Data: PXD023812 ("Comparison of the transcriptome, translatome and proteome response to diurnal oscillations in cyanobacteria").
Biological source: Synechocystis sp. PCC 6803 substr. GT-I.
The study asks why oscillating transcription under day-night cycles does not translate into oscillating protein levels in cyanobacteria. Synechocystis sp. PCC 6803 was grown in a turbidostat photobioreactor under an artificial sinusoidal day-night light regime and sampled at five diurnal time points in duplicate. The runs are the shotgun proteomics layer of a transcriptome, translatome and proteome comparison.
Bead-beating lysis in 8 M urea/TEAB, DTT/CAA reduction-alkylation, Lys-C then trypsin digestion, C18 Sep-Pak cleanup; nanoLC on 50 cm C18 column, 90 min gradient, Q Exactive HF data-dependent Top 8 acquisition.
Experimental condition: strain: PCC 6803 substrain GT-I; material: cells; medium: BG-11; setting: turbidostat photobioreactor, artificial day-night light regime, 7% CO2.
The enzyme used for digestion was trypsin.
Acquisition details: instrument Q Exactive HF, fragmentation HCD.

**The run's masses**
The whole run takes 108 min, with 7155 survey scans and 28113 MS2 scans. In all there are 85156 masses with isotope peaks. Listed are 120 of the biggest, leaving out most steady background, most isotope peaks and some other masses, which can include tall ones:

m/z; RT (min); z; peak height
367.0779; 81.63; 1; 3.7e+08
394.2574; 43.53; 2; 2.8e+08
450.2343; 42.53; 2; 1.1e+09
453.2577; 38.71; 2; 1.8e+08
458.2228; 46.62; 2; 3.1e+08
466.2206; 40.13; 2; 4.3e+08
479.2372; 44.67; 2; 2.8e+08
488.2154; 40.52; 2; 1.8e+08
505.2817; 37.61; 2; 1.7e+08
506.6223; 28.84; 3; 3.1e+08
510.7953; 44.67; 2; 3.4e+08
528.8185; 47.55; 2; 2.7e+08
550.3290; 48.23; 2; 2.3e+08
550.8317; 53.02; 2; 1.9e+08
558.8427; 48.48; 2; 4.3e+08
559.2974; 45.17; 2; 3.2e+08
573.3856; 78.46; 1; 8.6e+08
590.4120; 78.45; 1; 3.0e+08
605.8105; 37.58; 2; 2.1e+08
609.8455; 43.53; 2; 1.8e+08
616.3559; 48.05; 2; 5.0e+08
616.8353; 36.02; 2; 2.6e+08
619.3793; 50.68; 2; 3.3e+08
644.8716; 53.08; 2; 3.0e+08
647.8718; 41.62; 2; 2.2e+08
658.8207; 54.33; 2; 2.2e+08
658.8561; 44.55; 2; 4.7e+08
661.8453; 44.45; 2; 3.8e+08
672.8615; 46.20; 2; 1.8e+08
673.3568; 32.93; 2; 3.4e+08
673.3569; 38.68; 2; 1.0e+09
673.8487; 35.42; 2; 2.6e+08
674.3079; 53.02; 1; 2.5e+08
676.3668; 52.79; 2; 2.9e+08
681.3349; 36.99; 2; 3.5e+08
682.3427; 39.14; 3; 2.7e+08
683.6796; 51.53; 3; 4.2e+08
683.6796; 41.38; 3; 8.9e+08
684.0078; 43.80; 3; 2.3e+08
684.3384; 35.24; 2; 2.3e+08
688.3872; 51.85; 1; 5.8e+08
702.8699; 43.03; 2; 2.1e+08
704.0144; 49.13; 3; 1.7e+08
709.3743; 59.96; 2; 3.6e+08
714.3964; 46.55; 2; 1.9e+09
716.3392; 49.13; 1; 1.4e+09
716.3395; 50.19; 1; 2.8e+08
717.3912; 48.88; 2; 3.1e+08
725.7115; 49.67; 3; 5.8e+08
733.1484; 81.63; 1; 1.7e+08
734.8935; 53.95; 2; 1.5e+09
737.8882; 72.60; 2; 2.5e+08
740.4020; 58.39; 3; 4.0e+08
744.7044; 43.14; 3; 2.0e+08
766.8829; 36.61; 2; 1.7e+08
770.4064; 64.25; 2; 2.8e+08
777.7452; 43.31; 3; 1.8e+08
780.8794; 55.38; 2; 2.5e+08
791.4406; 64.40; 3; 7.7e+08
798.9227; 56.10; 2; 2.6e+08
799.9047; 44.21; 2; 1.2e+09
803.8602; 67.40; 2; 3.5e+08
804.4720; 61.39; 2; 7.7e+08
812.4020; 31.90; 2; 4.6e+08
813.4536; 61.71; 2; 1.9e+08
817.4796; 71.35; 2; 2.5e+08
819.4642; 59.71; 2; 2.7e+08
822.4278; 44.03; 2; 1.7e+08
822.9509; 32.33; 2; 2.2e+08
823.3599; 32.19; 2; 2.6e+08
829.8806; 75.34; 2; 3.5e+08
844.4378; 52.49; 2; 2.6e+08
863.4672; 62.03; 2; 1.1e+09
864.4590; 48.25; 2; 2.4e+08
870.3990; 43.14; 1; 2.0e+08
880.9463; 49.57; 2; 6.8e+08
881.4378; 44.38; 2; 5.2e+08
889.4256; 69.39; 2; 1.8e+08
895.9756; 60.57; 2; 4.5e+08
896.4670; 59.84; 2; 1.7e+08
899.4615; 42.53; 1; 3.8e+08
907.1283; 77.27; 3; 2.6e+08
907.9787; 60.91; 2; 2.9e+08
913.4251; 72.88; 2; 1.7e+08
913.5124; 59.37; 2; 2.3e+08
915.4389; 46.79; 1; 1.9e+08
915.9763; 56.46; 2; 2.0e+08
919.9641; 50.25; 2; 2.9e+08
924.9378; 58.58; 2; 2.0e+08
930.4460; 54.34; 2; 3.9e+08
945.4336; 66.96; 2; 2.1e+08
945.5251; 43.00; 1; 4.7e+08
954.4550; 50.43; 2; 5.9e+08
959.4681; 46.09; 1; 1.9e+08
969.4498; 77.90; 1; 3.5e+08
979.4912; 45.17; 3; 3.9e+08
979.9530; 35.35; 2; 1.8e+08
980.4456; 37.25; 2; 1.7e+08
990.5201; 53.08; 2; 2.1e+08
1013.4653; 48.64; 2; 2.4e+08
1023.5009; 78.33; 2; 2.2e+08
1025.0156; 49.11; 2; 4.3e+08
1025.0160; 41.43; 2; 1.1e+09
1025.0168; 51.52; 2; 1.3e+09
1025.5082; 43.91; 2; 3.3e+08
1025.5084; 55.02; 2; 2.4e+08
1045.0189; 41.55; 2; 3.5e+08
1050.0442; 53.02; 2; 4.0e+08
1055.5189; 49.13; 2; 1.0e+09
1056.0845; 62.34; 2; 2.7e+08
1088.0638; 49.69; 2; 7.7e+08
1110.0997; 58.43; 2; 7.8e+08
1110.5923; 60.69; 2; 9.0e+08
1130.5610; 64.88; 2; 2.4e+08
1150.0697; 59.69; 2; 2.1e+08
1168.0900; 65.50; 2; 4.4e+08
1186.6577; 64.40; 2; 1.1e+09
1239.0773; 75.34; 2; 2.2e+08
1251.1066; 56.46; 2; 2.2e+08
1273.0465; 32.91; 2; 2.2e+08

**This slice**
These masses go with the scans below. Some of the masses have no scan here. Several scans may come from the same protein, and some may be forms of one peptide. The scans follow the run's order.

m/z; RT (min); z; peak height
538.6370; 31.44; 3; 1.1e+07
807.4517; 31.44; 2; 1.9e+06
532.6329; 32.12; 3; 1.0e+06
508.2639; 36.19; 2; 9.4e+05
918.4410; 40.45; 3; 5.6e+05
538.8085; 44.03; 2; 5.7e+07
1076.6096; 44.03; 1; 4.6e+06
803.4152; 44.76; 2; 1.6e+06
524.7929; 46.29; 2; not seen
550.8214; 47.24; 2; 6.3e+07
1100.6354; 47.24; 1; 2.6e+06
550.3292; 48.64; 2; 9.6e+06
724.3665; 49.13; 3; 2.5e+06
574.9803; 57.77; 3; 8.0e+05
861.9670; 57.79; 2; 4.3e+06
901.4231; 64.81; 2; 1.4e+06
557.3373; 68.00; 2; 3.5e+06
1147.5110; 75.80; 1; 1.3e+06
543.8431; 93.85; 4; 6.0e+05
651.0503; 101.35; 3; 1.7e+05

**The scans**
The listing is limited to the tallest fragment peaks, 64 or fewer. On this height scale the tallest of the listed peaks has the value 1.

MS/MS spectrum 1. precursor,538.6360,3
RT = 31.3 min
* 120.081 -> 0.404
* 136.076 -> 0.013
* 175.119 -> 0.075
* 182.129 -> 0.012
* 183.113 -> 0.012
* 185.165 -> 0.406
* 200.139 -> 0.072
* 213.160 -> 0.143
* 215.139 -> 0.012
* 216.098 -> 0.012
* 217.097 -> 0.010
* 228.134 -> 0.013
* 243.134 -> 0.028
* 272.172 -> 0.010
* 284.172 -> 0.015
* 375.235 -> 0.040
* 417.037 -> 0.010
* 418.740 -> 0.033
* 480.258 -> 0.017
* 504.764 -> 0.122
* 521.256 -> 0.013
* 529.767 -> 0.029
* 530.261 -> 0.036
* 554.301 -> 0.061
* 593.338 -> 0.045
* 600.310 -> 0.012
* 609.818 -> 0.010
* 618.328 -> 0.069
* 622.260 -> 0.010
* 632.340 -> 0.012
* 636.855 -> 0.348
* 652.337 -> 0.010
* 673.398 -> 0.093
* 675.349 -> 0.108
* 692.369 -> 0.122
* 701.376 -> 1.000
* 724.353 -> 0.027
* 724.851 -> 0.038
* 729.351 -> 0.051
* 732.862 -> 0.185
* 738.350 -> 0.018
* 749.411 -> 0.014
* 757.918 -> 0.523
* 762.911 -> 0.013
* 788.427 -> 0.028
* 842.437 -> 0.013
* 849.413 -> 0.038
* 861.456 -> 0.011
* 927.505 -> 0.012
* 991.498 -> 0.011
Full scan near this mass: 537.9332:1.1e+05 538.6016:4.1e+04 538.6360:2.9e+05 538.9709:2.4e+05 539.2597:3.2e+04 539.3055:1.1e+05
Peaks accounted for:
175.12  y1
185.17  a2
213.16  b2
215.14  internal IT
216.10  internal SQ
243.13  internal LE
375.24  y3
593.34  y10^2
636.86  y11^2
673.40  y6
692.37  y12-18^2
701.38  y12^2
749.41  y13-17^2
757.92  y13^2
788.43  y7
927.51  y8-17
Candidate: VLESQLRN(deam)GQITVR (0.99)
Protein: Phycobilisome rod-core linker polypeptide CpcG (cpcG, P73093)

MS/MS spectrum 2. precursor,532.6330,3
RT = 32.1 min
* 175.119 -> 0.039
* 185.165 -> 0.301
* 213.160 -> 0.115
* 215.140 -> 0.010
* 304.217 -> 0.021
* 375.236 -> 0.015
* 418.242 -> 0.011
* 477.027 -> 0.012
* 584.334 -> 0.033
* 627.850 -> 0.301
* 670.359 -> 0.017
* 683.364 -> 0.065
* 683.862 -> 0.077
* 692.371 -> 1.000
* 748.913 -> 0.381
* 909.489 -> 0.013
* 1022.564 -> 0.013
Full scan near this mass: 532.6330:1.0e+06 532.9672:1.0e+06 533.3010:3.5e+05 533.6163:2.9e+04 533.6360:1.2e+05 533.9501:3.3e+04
Peaks accounted for:
175.12  y1
185.17  a2
213.16  b2
215.14  internal IT
375.24  y3
584.33  y10^2
627.85  y11^2
683.36  y12-18^2
683.86  y12-17^2
692.37  y12^2
748.91  y13^2
909.49  y8-17
Candidate: VLESQLRN(-nh3)GQITVR (0.30); alternatively VLESQLRNGQ(-nh3)ITVR (0.05)
Too few site-determining ions to place the modification firmly.
Protein: Phycobilisome rod-core linker polypeptide CpcG (cpcG, P73093), if the peptide is right

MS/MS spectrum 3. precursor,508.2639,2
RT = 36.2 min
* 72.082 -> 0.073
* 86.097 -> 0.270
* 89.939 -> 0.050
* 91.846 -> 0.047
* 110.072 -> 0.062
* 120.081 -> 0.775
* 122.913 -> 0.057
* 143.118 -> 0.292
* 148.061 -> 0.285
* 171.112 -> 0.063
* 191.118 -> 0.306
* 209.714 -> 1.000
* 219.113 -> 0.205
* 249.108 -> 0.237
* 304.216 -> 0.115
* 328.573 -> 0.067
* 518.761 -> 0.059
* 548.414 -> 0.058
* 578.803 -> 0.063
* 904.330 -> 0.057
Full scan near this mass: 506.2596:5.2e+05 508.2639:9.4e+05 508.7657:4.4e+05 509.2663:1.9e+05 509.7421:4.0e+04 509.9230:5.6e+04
Peaks accounted for:
86.10  Imm-L/I
110.07  Imm-H
120.08  Imm-F
143.12  internal GL-28
148.06  y1
171.11  internal GL
191.12  a2
219.11  b2
249.11  y2
Candidate: FALQHGLTE (0.90)
Protein: Response regulator Rre1 (rre1, P72781)

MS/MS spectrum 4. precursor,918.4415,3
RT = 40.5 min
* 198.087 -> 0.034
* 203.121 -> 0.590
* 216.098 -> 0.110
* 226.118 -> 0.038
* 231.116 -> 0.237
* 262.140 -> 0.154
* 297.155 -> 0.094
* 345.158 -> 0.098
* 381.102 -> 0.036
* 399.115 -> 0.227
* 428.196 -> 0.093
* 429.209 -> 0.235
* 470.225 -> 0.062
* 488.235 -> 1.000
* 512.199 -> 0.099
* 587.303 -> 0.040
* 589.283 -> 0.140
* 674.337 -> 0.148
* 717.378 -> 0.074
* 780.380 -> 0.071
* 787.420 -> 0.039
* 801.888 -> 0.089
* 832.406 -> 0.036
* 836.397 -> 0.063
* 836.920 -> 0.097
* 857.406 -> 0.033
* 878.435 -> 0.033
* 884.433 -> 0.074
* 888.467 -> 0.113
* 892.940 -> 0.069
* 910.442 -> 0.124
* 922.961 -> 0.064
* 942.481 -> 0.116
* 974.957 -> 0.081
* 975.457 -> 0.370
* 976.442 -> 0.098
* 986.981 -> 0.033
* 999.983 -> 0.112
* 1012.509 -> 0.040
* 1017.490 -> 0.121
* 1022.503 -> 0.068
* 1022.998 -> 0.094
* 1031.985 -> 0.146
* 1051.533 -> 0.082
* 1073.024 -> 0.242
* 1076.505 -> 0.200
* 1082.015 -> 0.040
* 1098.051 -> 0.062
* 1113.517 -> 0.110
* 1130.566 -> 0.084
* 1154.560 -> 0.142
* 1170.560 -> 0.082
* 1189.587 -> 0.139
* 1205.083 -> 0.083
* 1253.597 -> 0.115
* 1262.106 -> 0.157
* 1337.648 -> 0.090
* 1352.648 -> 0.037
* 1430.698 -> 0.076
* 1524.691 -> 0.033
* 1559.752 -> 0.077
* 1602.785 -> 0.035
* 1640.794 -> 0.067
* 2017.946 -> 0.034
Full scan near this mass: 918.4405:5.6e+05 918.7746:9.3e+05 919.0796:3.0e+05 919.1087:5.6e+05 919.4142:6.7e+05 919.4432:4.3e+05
Peaks accounted for:
198.09  internal NT-18
203.12  a2
216.10  internal NT
231.12  b2
262.14  y2
345.16  b3
428.20  b4-18
470.23  y4-18
488.24  y4
587.30  y5
674.34  y6
787.42  y7
801.89  y14^2
857.41  y15-17^2
888.47  y8
974.96  b17-18^2
986.98  y17^2
1022.50  y18^2
1023.00  y18^2 iso1
1031.99  b18-17^2
1051.53  y9
1073.02  y19^2
1154.56  y20^2
1205.08  y21^2
1253.60  y22-17^2
1262.11  y22^2
1337.65  y12
1602.79  y14
Candidate: MVNTYTAEIQHQGQTYTISVPEDK (0.99)
Protein: Ferredoxin (petF, P73388)

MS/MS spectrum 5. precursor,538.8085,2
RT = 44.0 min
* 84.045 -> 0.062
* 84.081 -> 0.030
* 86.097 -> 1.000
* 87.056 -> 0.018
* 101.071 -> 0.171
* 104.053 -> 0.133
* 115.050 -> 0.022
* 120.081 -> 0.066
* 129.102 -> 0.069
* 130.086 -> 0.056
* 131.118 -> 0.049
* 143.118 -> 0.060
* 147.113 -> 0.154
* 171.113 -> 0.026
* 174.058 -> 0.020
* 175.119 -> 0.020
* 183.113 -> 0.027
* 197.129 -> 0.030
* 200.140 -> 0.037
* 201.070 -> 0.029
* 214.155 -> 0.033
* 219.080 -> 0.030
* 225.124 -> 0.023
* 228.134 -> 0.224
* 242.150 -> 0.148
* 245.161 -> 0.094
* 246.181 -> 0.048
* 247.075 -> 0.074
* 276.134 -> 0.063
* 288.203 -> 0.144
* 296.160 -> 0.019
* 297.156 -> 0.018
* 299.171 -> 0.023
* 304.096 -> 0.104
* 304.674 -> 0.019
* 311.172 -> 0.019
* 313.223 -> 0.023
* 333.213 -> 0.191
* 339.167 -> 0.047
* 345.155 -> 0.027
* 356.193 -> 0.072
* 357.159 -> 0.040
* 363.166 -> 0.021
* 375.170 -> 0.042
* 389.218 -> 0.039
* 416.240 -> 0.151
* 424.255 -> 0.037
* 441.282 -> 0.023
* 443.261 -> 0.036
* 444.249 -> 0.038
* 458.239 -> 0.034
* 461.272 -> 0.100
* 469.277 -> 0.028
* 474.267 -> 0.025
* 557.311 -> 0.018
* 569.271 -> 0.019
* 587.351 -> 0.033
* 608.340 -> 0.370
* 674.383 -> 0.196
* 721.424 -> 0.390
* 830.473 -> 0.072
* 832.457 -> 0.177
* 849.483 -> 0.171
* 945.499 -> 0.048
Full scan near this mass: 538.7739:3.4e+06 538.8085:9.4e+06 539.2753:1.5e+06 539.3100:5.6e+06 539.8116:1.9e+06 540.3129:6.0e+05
Peaks accounted for:
84.05  Imm-Q-17
84.08  Imm-K-17
86.10  Imm-L/I
87.06  a2
101.07  Imm-Q
115.05  b2
120.08  Imm-F
129.10  y1-18
130.09  y1-17
143.12  internal GL-28
147.11  y1
171.11  internal GL
200.14  a3
214.16  internal LQ-28
228.13  b3
242.15  internal LQ
246.18  y2
276.13  internal FQ
296.16  y5-17^2
299.17  internal GLQ
304.67  y5^2
333.21  y3
339.17  b4-17
345.16  internal FQS-18
356.19  b4
363.17  internal FQS
389.22  internal QLF
416.24  y7-18^2
441.28  a5
443.26  y4-18
444.25  y4-17
461.27  y4
469.28  b5
608.34  y5
721.42  y6
832.46  y7-17
849.48  y7
Candidate: GGLQLFQSVK (0.99)
Protein: Sll1784 protein (sll1784, P73601)
Probably mixed in: MDGVSLADLR, charge 2, m/z 538.77; its peaks: y1 175.12, b2 247.08, y2 288.20, b3 304.10, y4 474.27, y5 587.35, y6 674.38, y8 830.47, y9 945.50

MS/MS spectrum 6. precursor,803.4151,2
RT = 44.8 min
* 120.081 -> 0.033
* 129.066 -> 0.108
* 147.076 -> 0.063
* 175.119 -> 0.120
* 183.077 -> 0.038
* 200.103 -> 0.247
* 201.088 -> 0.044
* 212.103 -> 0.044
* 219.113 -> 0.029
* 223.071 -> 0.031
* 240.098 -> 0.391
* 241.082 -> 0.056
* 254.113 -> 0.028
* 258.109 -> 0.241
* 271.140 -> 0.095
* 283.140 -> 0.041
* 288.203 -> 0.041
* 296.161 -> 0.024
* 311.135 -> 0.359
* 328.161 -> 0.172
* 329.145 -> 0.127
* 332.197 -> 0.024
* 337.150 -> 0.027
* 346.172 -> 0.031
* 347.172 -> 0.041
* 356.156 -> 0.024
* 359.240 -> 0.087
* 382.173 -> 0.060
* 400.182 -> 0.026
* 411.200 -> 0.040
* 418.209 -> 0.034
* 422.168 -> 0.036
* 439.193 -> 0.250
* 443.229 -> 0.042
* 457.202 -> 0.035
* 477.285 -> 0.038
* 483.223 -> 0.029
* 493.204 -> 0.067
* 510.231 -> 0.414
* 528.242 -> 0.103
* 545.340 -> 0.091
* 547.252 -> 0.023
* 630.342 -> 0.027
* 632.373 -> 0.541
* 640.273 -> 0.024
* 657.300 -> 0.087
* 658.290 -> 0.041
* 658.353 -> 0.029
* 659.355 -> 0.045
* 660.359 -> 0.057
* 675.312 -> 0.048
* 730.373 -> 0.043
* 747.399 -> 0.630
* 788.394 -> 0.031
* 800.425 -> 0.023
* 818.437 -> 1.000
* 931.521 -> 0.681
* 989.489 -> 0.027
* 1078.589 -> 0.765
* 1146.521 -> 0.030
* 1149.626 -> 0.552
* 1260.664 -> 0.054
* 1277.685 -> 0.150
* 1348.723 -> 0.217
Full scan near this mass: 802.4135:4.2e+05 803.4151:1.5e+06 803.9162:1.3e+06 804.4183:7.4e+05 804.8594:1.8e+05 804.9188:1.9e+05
Peaks accounted for:
120.08  Imm-F
175.12  y1
200.10  internal QA
219.11  internal AF
240.10  b2-18
241.08  b2-17
258.11  b2
271.14  internal AQA
288.20  y2
311.14  b3-18
328.16  internal QAQ
329.15  b3
332.20  internal AFL
347.17  internal QAF
359.24  y3
418.21  internal AQAF
439.19  b4-18
457.20  b4
510.23  b5-18
528.24  b5
545.34  y5
630.34  y12-18^2
632.37  y6
657.30  b6-18
658.29  b6-17
675.31  b6
730.37  y7-17
747.40  y7
788.39  b7
800.43  y8-18
818.44  y8
931.52  y9
1078.59  y10
1149.63  y11
1260.66  y12-17
1277.69  y12
1348.72  y13
Candidate: EQAQAFLAN(deam)SSVALR (0.99)
Protein: Ssl1533 protein (ssl1533, P74778)

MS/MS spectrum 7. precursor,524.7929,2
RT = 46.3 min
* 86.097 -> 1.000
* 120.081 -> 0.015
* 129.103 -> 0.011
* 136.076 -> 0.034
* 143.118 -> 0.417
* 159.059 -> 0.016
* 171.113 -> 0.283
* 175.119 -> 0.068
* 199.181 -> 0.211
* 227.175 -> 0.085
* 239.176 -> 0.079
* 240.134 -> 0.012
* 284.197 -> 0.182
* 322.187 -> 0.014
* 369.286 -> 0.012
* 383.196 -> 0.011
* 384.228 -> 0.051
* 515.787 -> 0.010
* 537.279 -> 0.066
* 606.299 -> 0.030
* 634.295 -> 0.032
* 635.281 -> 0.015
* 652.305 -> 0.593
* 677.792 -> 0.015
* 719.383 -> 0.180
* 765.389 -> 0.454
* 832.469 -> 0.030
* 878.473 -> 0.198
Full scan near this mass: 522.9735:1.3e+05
Peaks accounted for:
86.10  Imm-L/I
120.08  Imm-F
143.12  a2
171.11  b2
175.12  y1
199.18  internal LL-28
227.18  internal LL
284.20  b3
322.19  y2
383.20  y6^2
515.79  precursor-18^2
537.28  y4
634.30  y5-18
635.28  y5-17
652.31  y5
765.39  y6
878.47  y7
Candidate: GLLLS(fo)NTFR (0.90)
Protein: Phycobilisome rod-core linker polypeptide CpcG (cpcG, P73093)

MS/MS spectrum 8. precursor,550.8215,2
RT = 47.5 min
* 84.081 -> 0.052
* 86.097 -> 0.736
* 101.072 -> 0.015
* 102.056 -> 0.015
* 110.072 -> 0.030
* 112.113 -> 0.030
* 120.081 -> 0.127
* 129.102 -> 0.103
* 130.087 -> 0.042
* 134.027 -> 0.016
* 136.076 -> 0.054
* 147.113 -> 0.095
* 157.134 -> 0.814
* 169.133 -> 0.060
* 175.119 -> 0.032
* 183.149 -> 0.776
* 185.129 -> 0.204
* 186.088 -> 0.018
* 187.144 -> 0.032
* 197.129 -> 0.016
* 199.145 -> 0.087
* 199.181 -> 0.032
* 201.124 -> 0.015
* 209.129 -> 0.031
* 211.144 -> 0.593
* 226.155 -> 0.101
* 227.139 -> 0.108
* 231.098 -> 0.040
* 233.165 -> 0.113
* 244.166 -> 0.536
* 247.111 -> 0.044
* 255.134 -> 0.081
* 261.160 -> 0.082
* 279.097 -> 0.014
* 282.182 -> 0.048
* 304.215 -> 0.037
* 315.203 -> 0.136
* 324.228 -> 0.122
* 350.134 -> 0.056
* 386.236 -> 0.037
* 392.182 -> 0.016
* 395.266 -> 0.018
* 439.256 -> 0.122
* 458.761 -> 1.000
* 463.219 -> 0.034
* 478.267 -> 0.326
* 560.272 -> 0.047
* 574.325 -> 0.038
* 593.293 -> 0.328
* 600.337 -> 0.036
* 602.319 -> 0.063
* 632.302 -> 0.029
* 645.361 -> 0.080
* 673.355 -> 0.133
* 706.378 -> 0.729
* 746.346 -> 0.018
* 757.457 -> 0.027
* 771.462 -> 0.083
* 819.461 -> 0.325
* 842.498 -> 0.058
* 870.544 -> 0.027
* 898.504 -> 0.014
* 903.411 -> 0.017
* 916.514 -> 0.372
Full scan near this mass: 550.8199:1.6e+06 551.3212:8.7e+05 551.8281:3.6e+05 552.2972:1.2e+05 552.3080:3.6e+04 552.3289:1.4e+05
Peaks accounted for:
84.08  Imm-K-17
86.10  Imm-L/I
129.10  y1-18
130.09  y1-17
136.08  Imm-Y
147.11  y1
157.13  a2
183.15  internal LP-28
185.13  b2
211.14  internal LP
226.16  y2-18
227.14  y2-17
244.17  y2
279.10  internal N(deam)Y
282.18  b3
315.20  y3
324.23  internal LPL
350.13  internal N(deam)YA
392.18  internal LN(deam)Y
395.27  b4
439.26  internal PLLN(deam)
458.76  y8^2
463.22  internal LN(deam)YA
478.27  y4
593.29  y5
602.32  internal PLLN(deam)Y
673.36  internal PLLN(deam)YA
706.38  y6
819.46  y7
916.51  y8
Candidate: ALPLLN(deam)YAPK (0.99)
Protein: Phycobilisome rod-core linker polypeptide CpcG (cpcG, P73093)

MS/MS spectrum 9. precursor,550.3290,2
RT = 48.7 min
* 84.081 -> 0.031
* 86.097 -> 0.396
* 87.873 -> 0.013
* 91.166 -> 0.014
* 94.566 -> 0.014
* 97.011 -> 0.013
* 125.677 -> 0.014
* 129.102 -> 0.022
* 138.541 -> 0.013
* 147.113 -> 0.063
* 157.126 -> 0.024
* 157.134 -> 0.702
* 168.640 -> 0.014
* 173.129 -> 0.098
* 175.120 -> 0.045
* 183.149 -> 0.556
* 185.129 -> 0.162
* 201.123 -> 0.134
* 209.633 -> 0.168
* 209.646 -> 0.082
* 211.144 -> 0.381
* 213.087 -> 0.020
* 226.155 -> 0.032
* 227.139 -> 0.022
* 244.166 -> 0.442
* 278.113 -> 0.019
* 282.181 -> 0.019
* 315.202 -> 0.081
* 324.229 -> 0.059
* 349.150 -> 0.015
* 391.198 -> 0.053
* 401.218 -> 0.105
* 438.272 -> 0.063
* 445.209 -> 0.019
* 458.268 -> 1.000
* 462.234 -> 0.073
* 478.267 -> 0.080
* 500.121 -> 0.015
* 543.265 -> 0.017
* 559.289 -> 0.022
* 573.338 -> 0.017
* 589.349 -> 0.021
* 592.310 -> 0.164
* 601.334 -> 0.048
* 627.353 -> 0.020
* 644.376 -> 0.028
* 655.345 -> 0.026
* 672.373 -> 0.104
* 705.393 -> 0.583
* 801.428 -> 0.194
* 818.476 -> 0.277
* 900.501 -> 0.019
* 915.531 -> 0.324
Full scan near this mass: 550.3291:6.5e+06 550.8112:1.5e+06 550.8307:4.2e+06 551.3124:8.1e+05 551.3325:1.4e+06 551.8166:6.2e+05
Relative to scan 8, the neutral mass is about 0.99 Da lighter. The peaks in common include scan 8's b2, b3, y1, y2, y3 and y4. Moved by the same mass, divided by the ion's charge: that scan's y5 to 592.31, y6 to 705.39, y7 to 818.48, y8 to 915.53, y8^2 to 458.27.
Peaks accounted for:
84.08  Imm-K-17
86.10  Imm-L/I
129.10  y1-18
147.11  y1
157.13  a2
183.15  internal LP-28
185.13  b2
211.14  internal LP
226.16  y2-18
227.14  y2-17
244.17  y2
278.11  internal NY
282.18  b3
315.20  y3
324.23  internal LPL
349.15  internal NYA
391.20  internal LNY
438.27  internal PLLN
458.27  y8^2
462.23  internal LNYA
478.27  y4
592.31  y5
601.33  internal PLLNY
672.37  internal PLLNYA
705.39  y6
818.48  y7
915.53  y8
Candidate: ALPLLNYAPK (0.99)
Protein: Phycobilisome rod-core linker polypeptide CpcG (cpcG, P73093)

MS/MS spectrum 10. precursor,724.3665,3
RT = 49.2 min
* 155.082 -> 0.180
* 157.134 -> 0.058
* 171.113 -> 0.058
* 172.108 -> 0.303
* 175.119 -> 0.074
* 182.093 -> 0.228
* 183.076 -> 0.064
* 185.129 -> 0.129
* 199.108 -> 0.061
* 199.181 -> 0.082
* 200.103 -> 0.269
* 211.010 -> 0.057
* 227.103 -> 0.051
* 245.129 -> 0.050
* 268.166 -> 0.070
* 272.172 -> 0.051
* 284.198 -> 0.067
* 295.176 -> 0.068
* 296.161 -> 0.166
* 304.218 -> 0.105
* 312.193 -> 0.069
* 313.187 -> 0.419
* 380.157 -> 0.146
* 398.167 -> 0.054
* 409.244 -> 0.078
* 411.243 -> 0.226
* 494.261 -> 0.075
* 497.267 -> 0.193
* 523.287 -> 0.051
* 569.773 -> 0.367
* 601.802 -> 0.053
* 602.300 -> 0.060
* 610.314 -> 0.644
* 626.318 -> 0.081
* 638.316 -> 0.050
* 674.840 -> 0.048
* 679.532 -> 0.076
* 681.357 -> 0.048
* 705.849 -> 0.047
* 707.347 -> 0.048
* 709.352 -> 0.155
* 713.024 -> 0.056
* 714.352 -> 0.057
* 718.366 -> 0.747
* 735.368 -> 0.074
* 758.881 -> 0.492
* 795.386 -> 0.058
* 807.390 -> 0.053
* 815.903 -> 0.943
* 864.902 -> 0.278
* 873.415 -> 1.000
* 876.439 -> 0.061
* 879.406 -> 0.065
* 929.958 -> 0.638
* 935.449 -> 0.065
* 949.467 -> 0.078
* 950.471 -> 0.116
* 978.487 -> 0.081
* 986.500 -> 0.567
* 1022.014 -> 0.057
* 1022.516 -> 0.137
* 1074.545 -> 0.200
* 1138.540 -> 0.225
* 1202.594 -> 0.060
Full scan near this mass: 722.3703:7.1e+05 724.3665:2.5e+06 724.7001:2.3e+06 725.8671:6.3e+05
Peaks accounted for:
157.13  internal AL-28
172.11  a2
175.12  y1
182.09  b2-18
183.08  b2-17
185.13  internal AL
199.11  internal PE-28
200.10  b2
227.10  internal PE
272.17  y2
295.18  b3-18
296.16  b3-17
313.19  b3
398.17  internal DNAP
409.24  b4-17
411.24  y6^2
497.27  y8^2
523.29  b5-18
601.80  y10-17^2
602.30  y10-17^2 iso1
610.31  y10^2
638.32  b6-17
674.84  y11^2
709.35  b7-17
714.35  y12-18^2
718.37  precursor-18^3
758.88  y13^2
807.39  y14-17^2
815.90  y14^2
864.90  y15-17^2
873.42  y15^2
929.96  y16^2
935.45  b9-17
950.47  b17^2
986.50  y17^2
1022.01  y18^2
1022.52  y18^2 iso1
1202.59  y10-17
Candidate: QALLDNAPEPEGDFFRVPR (0.99)
Protein: Glutamyl-tRNA(Gln) amidotransferase subunit C (gatC, Q55450)

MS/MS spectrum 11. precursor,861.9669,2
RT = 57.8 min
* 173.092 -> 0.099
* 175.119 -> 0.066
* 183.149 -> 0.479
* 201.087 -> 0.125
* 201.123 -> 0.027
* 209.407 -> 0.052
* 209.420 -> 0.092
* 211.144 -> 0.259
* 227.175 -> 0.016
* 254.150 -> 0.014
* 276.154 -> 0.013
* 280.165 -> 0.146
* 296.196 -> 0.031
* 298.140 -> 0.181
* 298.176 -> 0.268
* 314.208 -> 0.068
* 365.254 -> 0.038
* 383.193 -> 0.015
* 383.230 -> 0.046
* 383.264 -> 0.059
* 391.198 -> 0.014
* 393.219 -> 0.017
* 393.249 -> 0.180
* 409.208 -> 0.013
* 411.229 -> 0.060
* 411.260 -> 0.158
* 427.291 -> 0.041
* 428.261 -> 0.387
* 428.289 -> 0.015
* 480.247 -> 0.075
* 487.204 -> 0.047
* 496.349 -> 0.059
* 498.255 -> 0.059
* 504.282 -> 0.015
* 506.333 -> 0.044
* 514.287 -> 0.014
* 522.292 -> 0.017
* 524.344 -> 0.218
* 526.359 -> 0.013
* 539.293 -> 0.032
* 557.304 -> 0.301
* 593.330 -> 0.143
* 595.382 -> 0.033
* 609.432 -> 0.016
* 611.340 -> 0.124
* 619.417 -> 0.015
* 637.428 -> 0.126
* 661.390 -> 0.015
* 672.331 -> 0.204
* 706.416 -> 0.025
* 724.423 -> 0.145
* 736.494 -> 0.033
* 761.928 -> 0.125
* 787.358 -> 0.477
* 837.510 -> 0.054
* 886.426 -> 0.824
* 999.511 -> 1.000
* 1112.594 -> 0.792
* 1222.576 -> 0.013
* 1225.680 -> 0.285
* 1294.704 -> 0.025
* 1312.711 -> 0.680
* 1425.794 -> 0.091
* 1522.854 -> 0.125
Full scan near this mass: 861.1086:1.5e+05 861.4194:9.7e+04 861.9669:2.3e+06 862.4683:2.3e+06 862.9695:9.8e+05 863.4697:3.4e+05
Peaks accounted for:
173.09  a2
175.12  y1
183.15  internal PI-28
201.09  b2
201.12  internal IS
211.14  internal PI
227.18  internal LL
254.15  internal PGV
280.17  internal PIS-18
296.20  internal ISL-18
298.14  b3
298.18  internal PIS
314.21  internal ISL
383.19  internal EPGV
411.26  internal PISL
427.29  internal ISLL
428.26  y4
480.25  b5-18
498.26  b5
524.34  internal PISLL
539.29  y5-18
557.30  y5
593.33  b6-18
611.34  b6
637.43  internal PISLLL
672.33  y6
706.42  b7-18
724.42  b7
761.93  y14^2
787.36  y7
837.51  b8
886.43  y8
999.51  y9
1112.59  y10
1225.68  y11
1294.70  y12-18
1312.71  y12
1425.79  y13
1522.85  y14
Candidate: AEPISLLLVDDEPGVR (0.99)
Protein: Response regulator Rre1 (rre1, P72781)

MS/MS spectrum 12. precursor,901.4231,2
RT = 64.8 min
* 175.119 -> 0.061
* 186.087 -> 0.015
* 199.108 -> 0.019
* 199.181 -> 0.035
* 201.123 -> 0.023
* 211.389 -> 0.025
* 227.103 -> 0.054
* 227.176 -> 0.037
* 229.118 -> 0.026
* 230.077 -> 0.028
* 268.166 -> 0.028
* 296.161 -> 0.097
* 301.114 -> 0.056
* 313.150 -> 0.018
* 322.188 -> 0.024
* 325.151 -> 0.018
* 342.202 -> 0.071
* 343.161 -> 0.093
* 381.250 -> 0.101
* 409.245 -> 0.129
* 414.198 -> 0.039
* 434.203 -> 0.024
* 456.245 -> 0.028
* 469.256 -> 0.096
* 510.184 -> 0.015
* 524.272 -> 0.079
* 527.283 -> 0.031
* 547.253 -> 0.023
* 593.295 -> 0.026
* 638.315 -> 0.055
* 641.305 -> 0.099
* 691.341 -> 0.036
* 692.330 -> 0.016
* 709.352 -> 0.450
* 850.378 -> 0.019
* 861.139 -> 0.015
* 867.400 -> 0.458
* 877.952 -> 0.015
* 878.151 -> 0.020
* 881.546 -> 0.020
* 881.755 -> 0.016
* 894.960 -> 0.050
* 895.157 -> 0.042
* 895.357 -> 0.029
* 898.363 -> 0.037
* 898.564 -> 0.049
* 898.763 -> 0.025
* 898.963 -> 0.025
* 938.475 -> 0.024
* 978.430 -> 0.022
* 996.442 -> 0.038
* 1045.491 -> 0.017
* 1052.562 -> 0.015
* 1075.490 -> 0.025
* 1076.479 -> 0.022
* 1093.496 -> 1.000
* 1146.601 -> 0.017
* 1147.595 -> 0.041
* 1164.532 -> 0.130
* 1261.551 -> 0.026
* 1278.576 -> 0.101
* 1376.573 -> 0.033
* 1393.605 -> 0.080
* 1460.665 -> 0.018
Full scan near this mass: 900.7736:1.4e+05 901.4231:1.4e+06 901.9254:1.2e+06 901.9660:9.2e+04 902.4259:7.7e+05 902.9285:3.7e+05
Peaks accounted for:
175.12  y1
186.09  internal NA
199.11  internal PE-28
199.18  internal LL-28
201.12  internal LD-28
227.10  internal PE
227.18  internal LL
229.12  internal LD
230.08  internal DN
268.17  a3
296.16  b3
301.11  internal DNA
322.19  y2
342.20  internal LLD
343.16  internal LDN
381.25  a4
409.25  b4
414.20  internal LDNA
456.25  internal LLDN
469.26  y3
524.27  b5
547.25  y9^2
638.32  b6
641.31  y5
691.34  b7-18
692.33  b7-17
709.35  b7
850.38  y7-17
867.40  y7
978.43  y8-18
996.44  y8
1075.49  y9-18
1076.48  y9-17
1093.50  y9
1164.53  y10
1261.55  y11-17
1278.58  y11
1376.57  y12-17
1393.61  y12
Candidate: (pyro)-QALLDNAPEPEGDFFR (0.99)
Protein: Glutamyl-tRNA(Gln) amidotransferase subunit C (gatC, Q55450)

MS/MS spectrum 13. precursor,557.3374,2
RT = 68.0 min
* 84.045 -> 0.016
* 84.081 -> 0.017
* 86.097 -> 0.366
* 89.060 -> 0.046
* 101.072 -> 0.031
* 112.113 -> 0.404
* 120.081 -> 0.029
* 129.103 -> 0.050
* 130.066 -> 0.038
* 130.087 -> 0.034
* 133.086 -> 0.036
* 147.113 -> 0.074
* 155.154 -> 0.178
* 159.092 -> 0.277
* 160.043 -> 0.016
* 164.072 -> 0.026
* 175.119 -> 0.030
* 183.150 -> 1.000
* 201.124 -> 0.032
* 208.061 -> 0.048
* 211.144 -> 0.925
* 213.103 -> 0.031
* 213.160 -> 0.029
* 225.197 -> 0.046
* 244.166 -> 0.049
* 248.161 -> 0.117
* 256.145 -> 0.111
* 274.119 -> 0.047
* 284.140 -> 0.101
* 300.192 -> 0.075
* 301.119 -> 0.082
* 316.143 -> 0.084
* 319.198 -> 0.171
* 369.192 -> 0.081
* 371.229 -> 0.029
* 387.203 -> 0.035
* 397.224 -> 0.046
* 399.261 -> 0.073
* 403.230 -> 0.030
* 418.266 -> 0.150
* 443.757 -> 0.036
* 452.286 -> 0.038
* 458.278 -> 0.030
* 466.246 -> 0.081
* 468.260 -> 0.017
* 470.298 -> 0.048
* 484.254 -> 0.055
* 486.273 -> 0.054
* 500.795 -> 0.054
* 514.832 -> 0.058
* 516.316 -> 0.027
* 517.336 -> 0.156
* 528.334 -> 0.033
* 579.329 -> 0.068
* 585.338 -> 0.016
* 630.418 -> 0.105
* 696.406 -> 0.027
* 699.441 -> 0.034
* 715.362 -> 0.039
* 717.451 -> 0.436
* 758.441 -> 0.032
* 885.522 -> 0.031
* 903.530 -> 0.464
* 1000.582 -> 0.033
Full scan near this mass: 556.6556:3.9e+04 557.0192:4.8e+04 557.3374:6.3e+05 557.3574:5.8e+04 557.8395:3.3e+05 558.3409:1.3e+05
Peaks accounted for: nothing assigned
Candidate: no peptide assigned

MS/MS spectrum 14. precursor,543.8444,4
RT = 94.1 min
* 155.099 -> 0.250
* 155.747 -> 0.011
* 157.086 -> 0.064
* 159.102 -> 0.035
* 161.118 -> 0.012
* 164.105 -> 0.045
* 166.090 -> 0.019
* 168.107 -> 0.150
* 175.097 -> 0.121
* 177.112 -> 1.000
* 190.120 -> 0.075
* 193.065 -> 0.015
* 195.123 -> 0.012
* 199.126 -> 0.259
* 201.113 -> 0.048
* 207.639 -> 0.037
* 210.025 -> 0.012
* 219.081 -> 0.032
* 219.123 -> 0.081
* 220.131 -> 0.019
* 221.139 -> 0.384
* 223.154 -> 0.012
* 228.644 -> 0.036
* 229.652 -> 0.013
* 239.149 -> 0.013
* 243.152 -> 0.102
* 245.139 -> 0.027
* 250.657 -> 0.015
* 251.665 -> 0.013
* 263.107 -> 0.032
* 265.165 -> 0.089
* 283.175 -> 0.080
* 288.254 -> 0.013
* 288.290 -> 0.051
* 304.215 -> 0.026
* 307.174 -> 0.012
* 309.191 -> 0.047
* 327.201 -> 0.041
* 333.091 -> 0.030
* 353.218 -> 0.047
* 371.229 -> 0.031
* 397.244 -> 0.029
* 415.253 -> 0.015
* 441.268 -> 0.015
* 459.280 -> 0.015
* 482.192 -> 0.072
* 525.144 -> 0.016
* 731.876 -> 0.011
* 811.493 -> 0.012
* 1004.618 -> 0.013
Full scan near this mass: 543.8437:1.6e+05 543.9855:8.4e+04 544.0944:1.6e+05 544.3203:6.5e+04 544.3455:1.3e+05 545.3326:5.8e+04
Peaks accounted for: nothing assigned
Candidate: no confident match

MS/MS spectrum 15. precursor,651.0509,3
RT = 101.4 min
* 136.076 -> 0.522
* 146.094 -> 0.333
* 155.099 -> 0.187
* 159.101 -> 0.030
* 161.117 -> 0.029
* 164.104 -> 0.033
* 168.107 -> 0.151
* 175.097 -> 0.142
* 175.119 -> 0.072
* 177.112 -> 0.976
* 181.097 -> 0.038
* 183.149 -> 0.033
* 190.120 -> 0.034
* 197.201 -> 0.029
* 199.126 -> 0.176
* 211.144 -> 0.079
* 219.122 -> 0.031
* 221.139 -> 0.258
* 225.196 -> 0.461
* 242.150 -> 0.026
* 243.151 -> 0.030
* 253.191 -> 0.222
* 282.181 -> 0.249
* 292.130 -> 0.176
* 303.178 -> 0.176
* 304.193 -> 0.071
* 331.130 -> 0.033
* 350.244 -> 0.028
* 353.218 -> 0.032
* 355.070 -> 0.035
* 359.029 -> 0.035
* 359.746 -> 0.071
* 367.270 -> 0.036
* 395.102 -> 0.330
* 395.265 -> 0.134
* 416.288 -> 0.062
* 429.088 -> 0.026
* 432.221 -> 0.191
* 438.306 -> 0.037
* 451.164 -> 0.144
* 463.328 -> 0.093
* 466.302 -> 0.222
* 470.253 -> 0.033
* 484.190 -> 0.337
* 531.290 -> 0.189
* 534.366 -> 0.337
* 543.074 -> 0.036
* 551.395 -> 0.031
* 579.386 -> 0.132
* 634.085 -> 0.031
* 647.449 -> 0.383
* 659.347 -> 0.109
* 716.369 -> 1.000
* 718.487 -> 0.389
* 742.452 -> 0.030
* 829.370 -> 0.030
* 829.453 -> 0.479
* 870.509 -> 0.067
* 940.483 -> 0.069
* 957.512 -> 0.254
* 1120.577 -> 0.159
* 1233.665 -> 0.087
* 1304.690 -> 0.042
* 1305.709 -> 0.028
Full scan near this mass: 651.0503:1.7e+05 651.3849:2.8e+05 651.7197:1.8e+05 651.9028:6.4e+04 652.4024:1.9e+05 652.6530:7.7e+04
Peaks accounted for:
136.08  Imm-Y
175.12  y1
183.15  internal LP-28
211.14  internal LP
225.20  a2
242.15  internal QL
253.19  b2
282.18  internal PLA
292.13  internal YQ
303.18  y3
350.24  b3
395.27  internal LPLA
432.22  y4
463.33  b4
466.30  internal PLALA
470.25  y9-18^2
531.29  y5
534.37  b5
579.39  internal PLALAL
647.45  b6
659.35  y6
716.37  y7
718.49  b7
829.45  y8
940.48  y9-17
957.51  y9
1120.58  y10
1233.67  y11
1304.69  y12
Candidate: (+26)-LLPLALALYQLGQVEGAR (0.90)
Protein: Slr0038 protein (slr0038, Q55457)

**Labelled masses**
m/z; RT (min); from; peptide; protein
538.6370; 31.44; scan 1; VLESQLRN(deam)GQITVR; cpcG
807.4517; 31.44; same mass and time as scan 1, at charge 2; VLESQLRN(deam)GQITVR; cpcG
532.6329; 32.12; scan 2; VLESQLRN(-nh3)GQITVR (only a guess); cpcG, if the peptide is right
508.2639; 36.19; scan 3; FALQHGLTE; rre1
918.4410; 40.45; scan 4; MVNTYTAEIQHQGQTYTISVPEDK; petF
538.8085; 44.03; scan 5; GGLQLFQSVK; Sll1784 protein (P73601)
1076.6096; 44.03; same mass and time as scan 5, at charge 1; GGLQLFQSVK; Sll1784 protein (P73601)
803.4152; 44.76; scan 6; EQAQAFLAN(deam)SSVALR; Ssl1533 protein (P74778)
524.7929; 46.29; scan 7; GLLLS(fo)NTFR; cpcG
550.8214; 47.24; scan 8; ALPLLN(deam)YAPK; cpcG
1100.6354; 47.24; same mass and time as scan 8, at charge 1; ALPLLN(deam)YAPK; cpcG
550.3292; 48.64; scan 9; ALPLLNYAPK; cpcG
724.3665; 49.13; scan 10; QALLDNAPEPEGDFFRVPR; gatC
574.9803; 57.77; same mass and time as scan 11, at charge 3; AEPISLLLVDDEPGVR; rre1
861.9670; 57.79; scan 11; AEPISLLLVDDEPGVR; rre1
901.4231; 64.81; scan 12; (pyro)-QALLDNAPEPEGDFFR; gatC
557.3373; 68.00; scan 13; unknown; -
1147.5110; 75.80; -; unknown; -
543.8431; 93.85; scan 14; unknown; -
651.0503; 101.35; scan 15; (+26)-LLPLALALYQLGQVEGAR; Slr0038 protein (Q55457)

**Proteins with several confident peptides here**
- Scans 1, 7, 8 and 9: 3 peptides of Phycobilisome rod-core linker polypeptide CpcG (cpcG, P73093). These scans cover residues 2-11, 65-78 and 83-91 of its 249 residues. Scan 2 may belong here too.
- Scans 3 and 11: 2 peptides of Response regulator Rre1 (rre1, P72781). These scans cover residues 2-17 and 223-231 of its 231 residues.
- Scans 10 and 12: 2 peptides of Glutamyl-tRNA(Gln) amidotransferase subunit C (gatC, Q55450). These scans cover residues 79-97 of its 104 residues.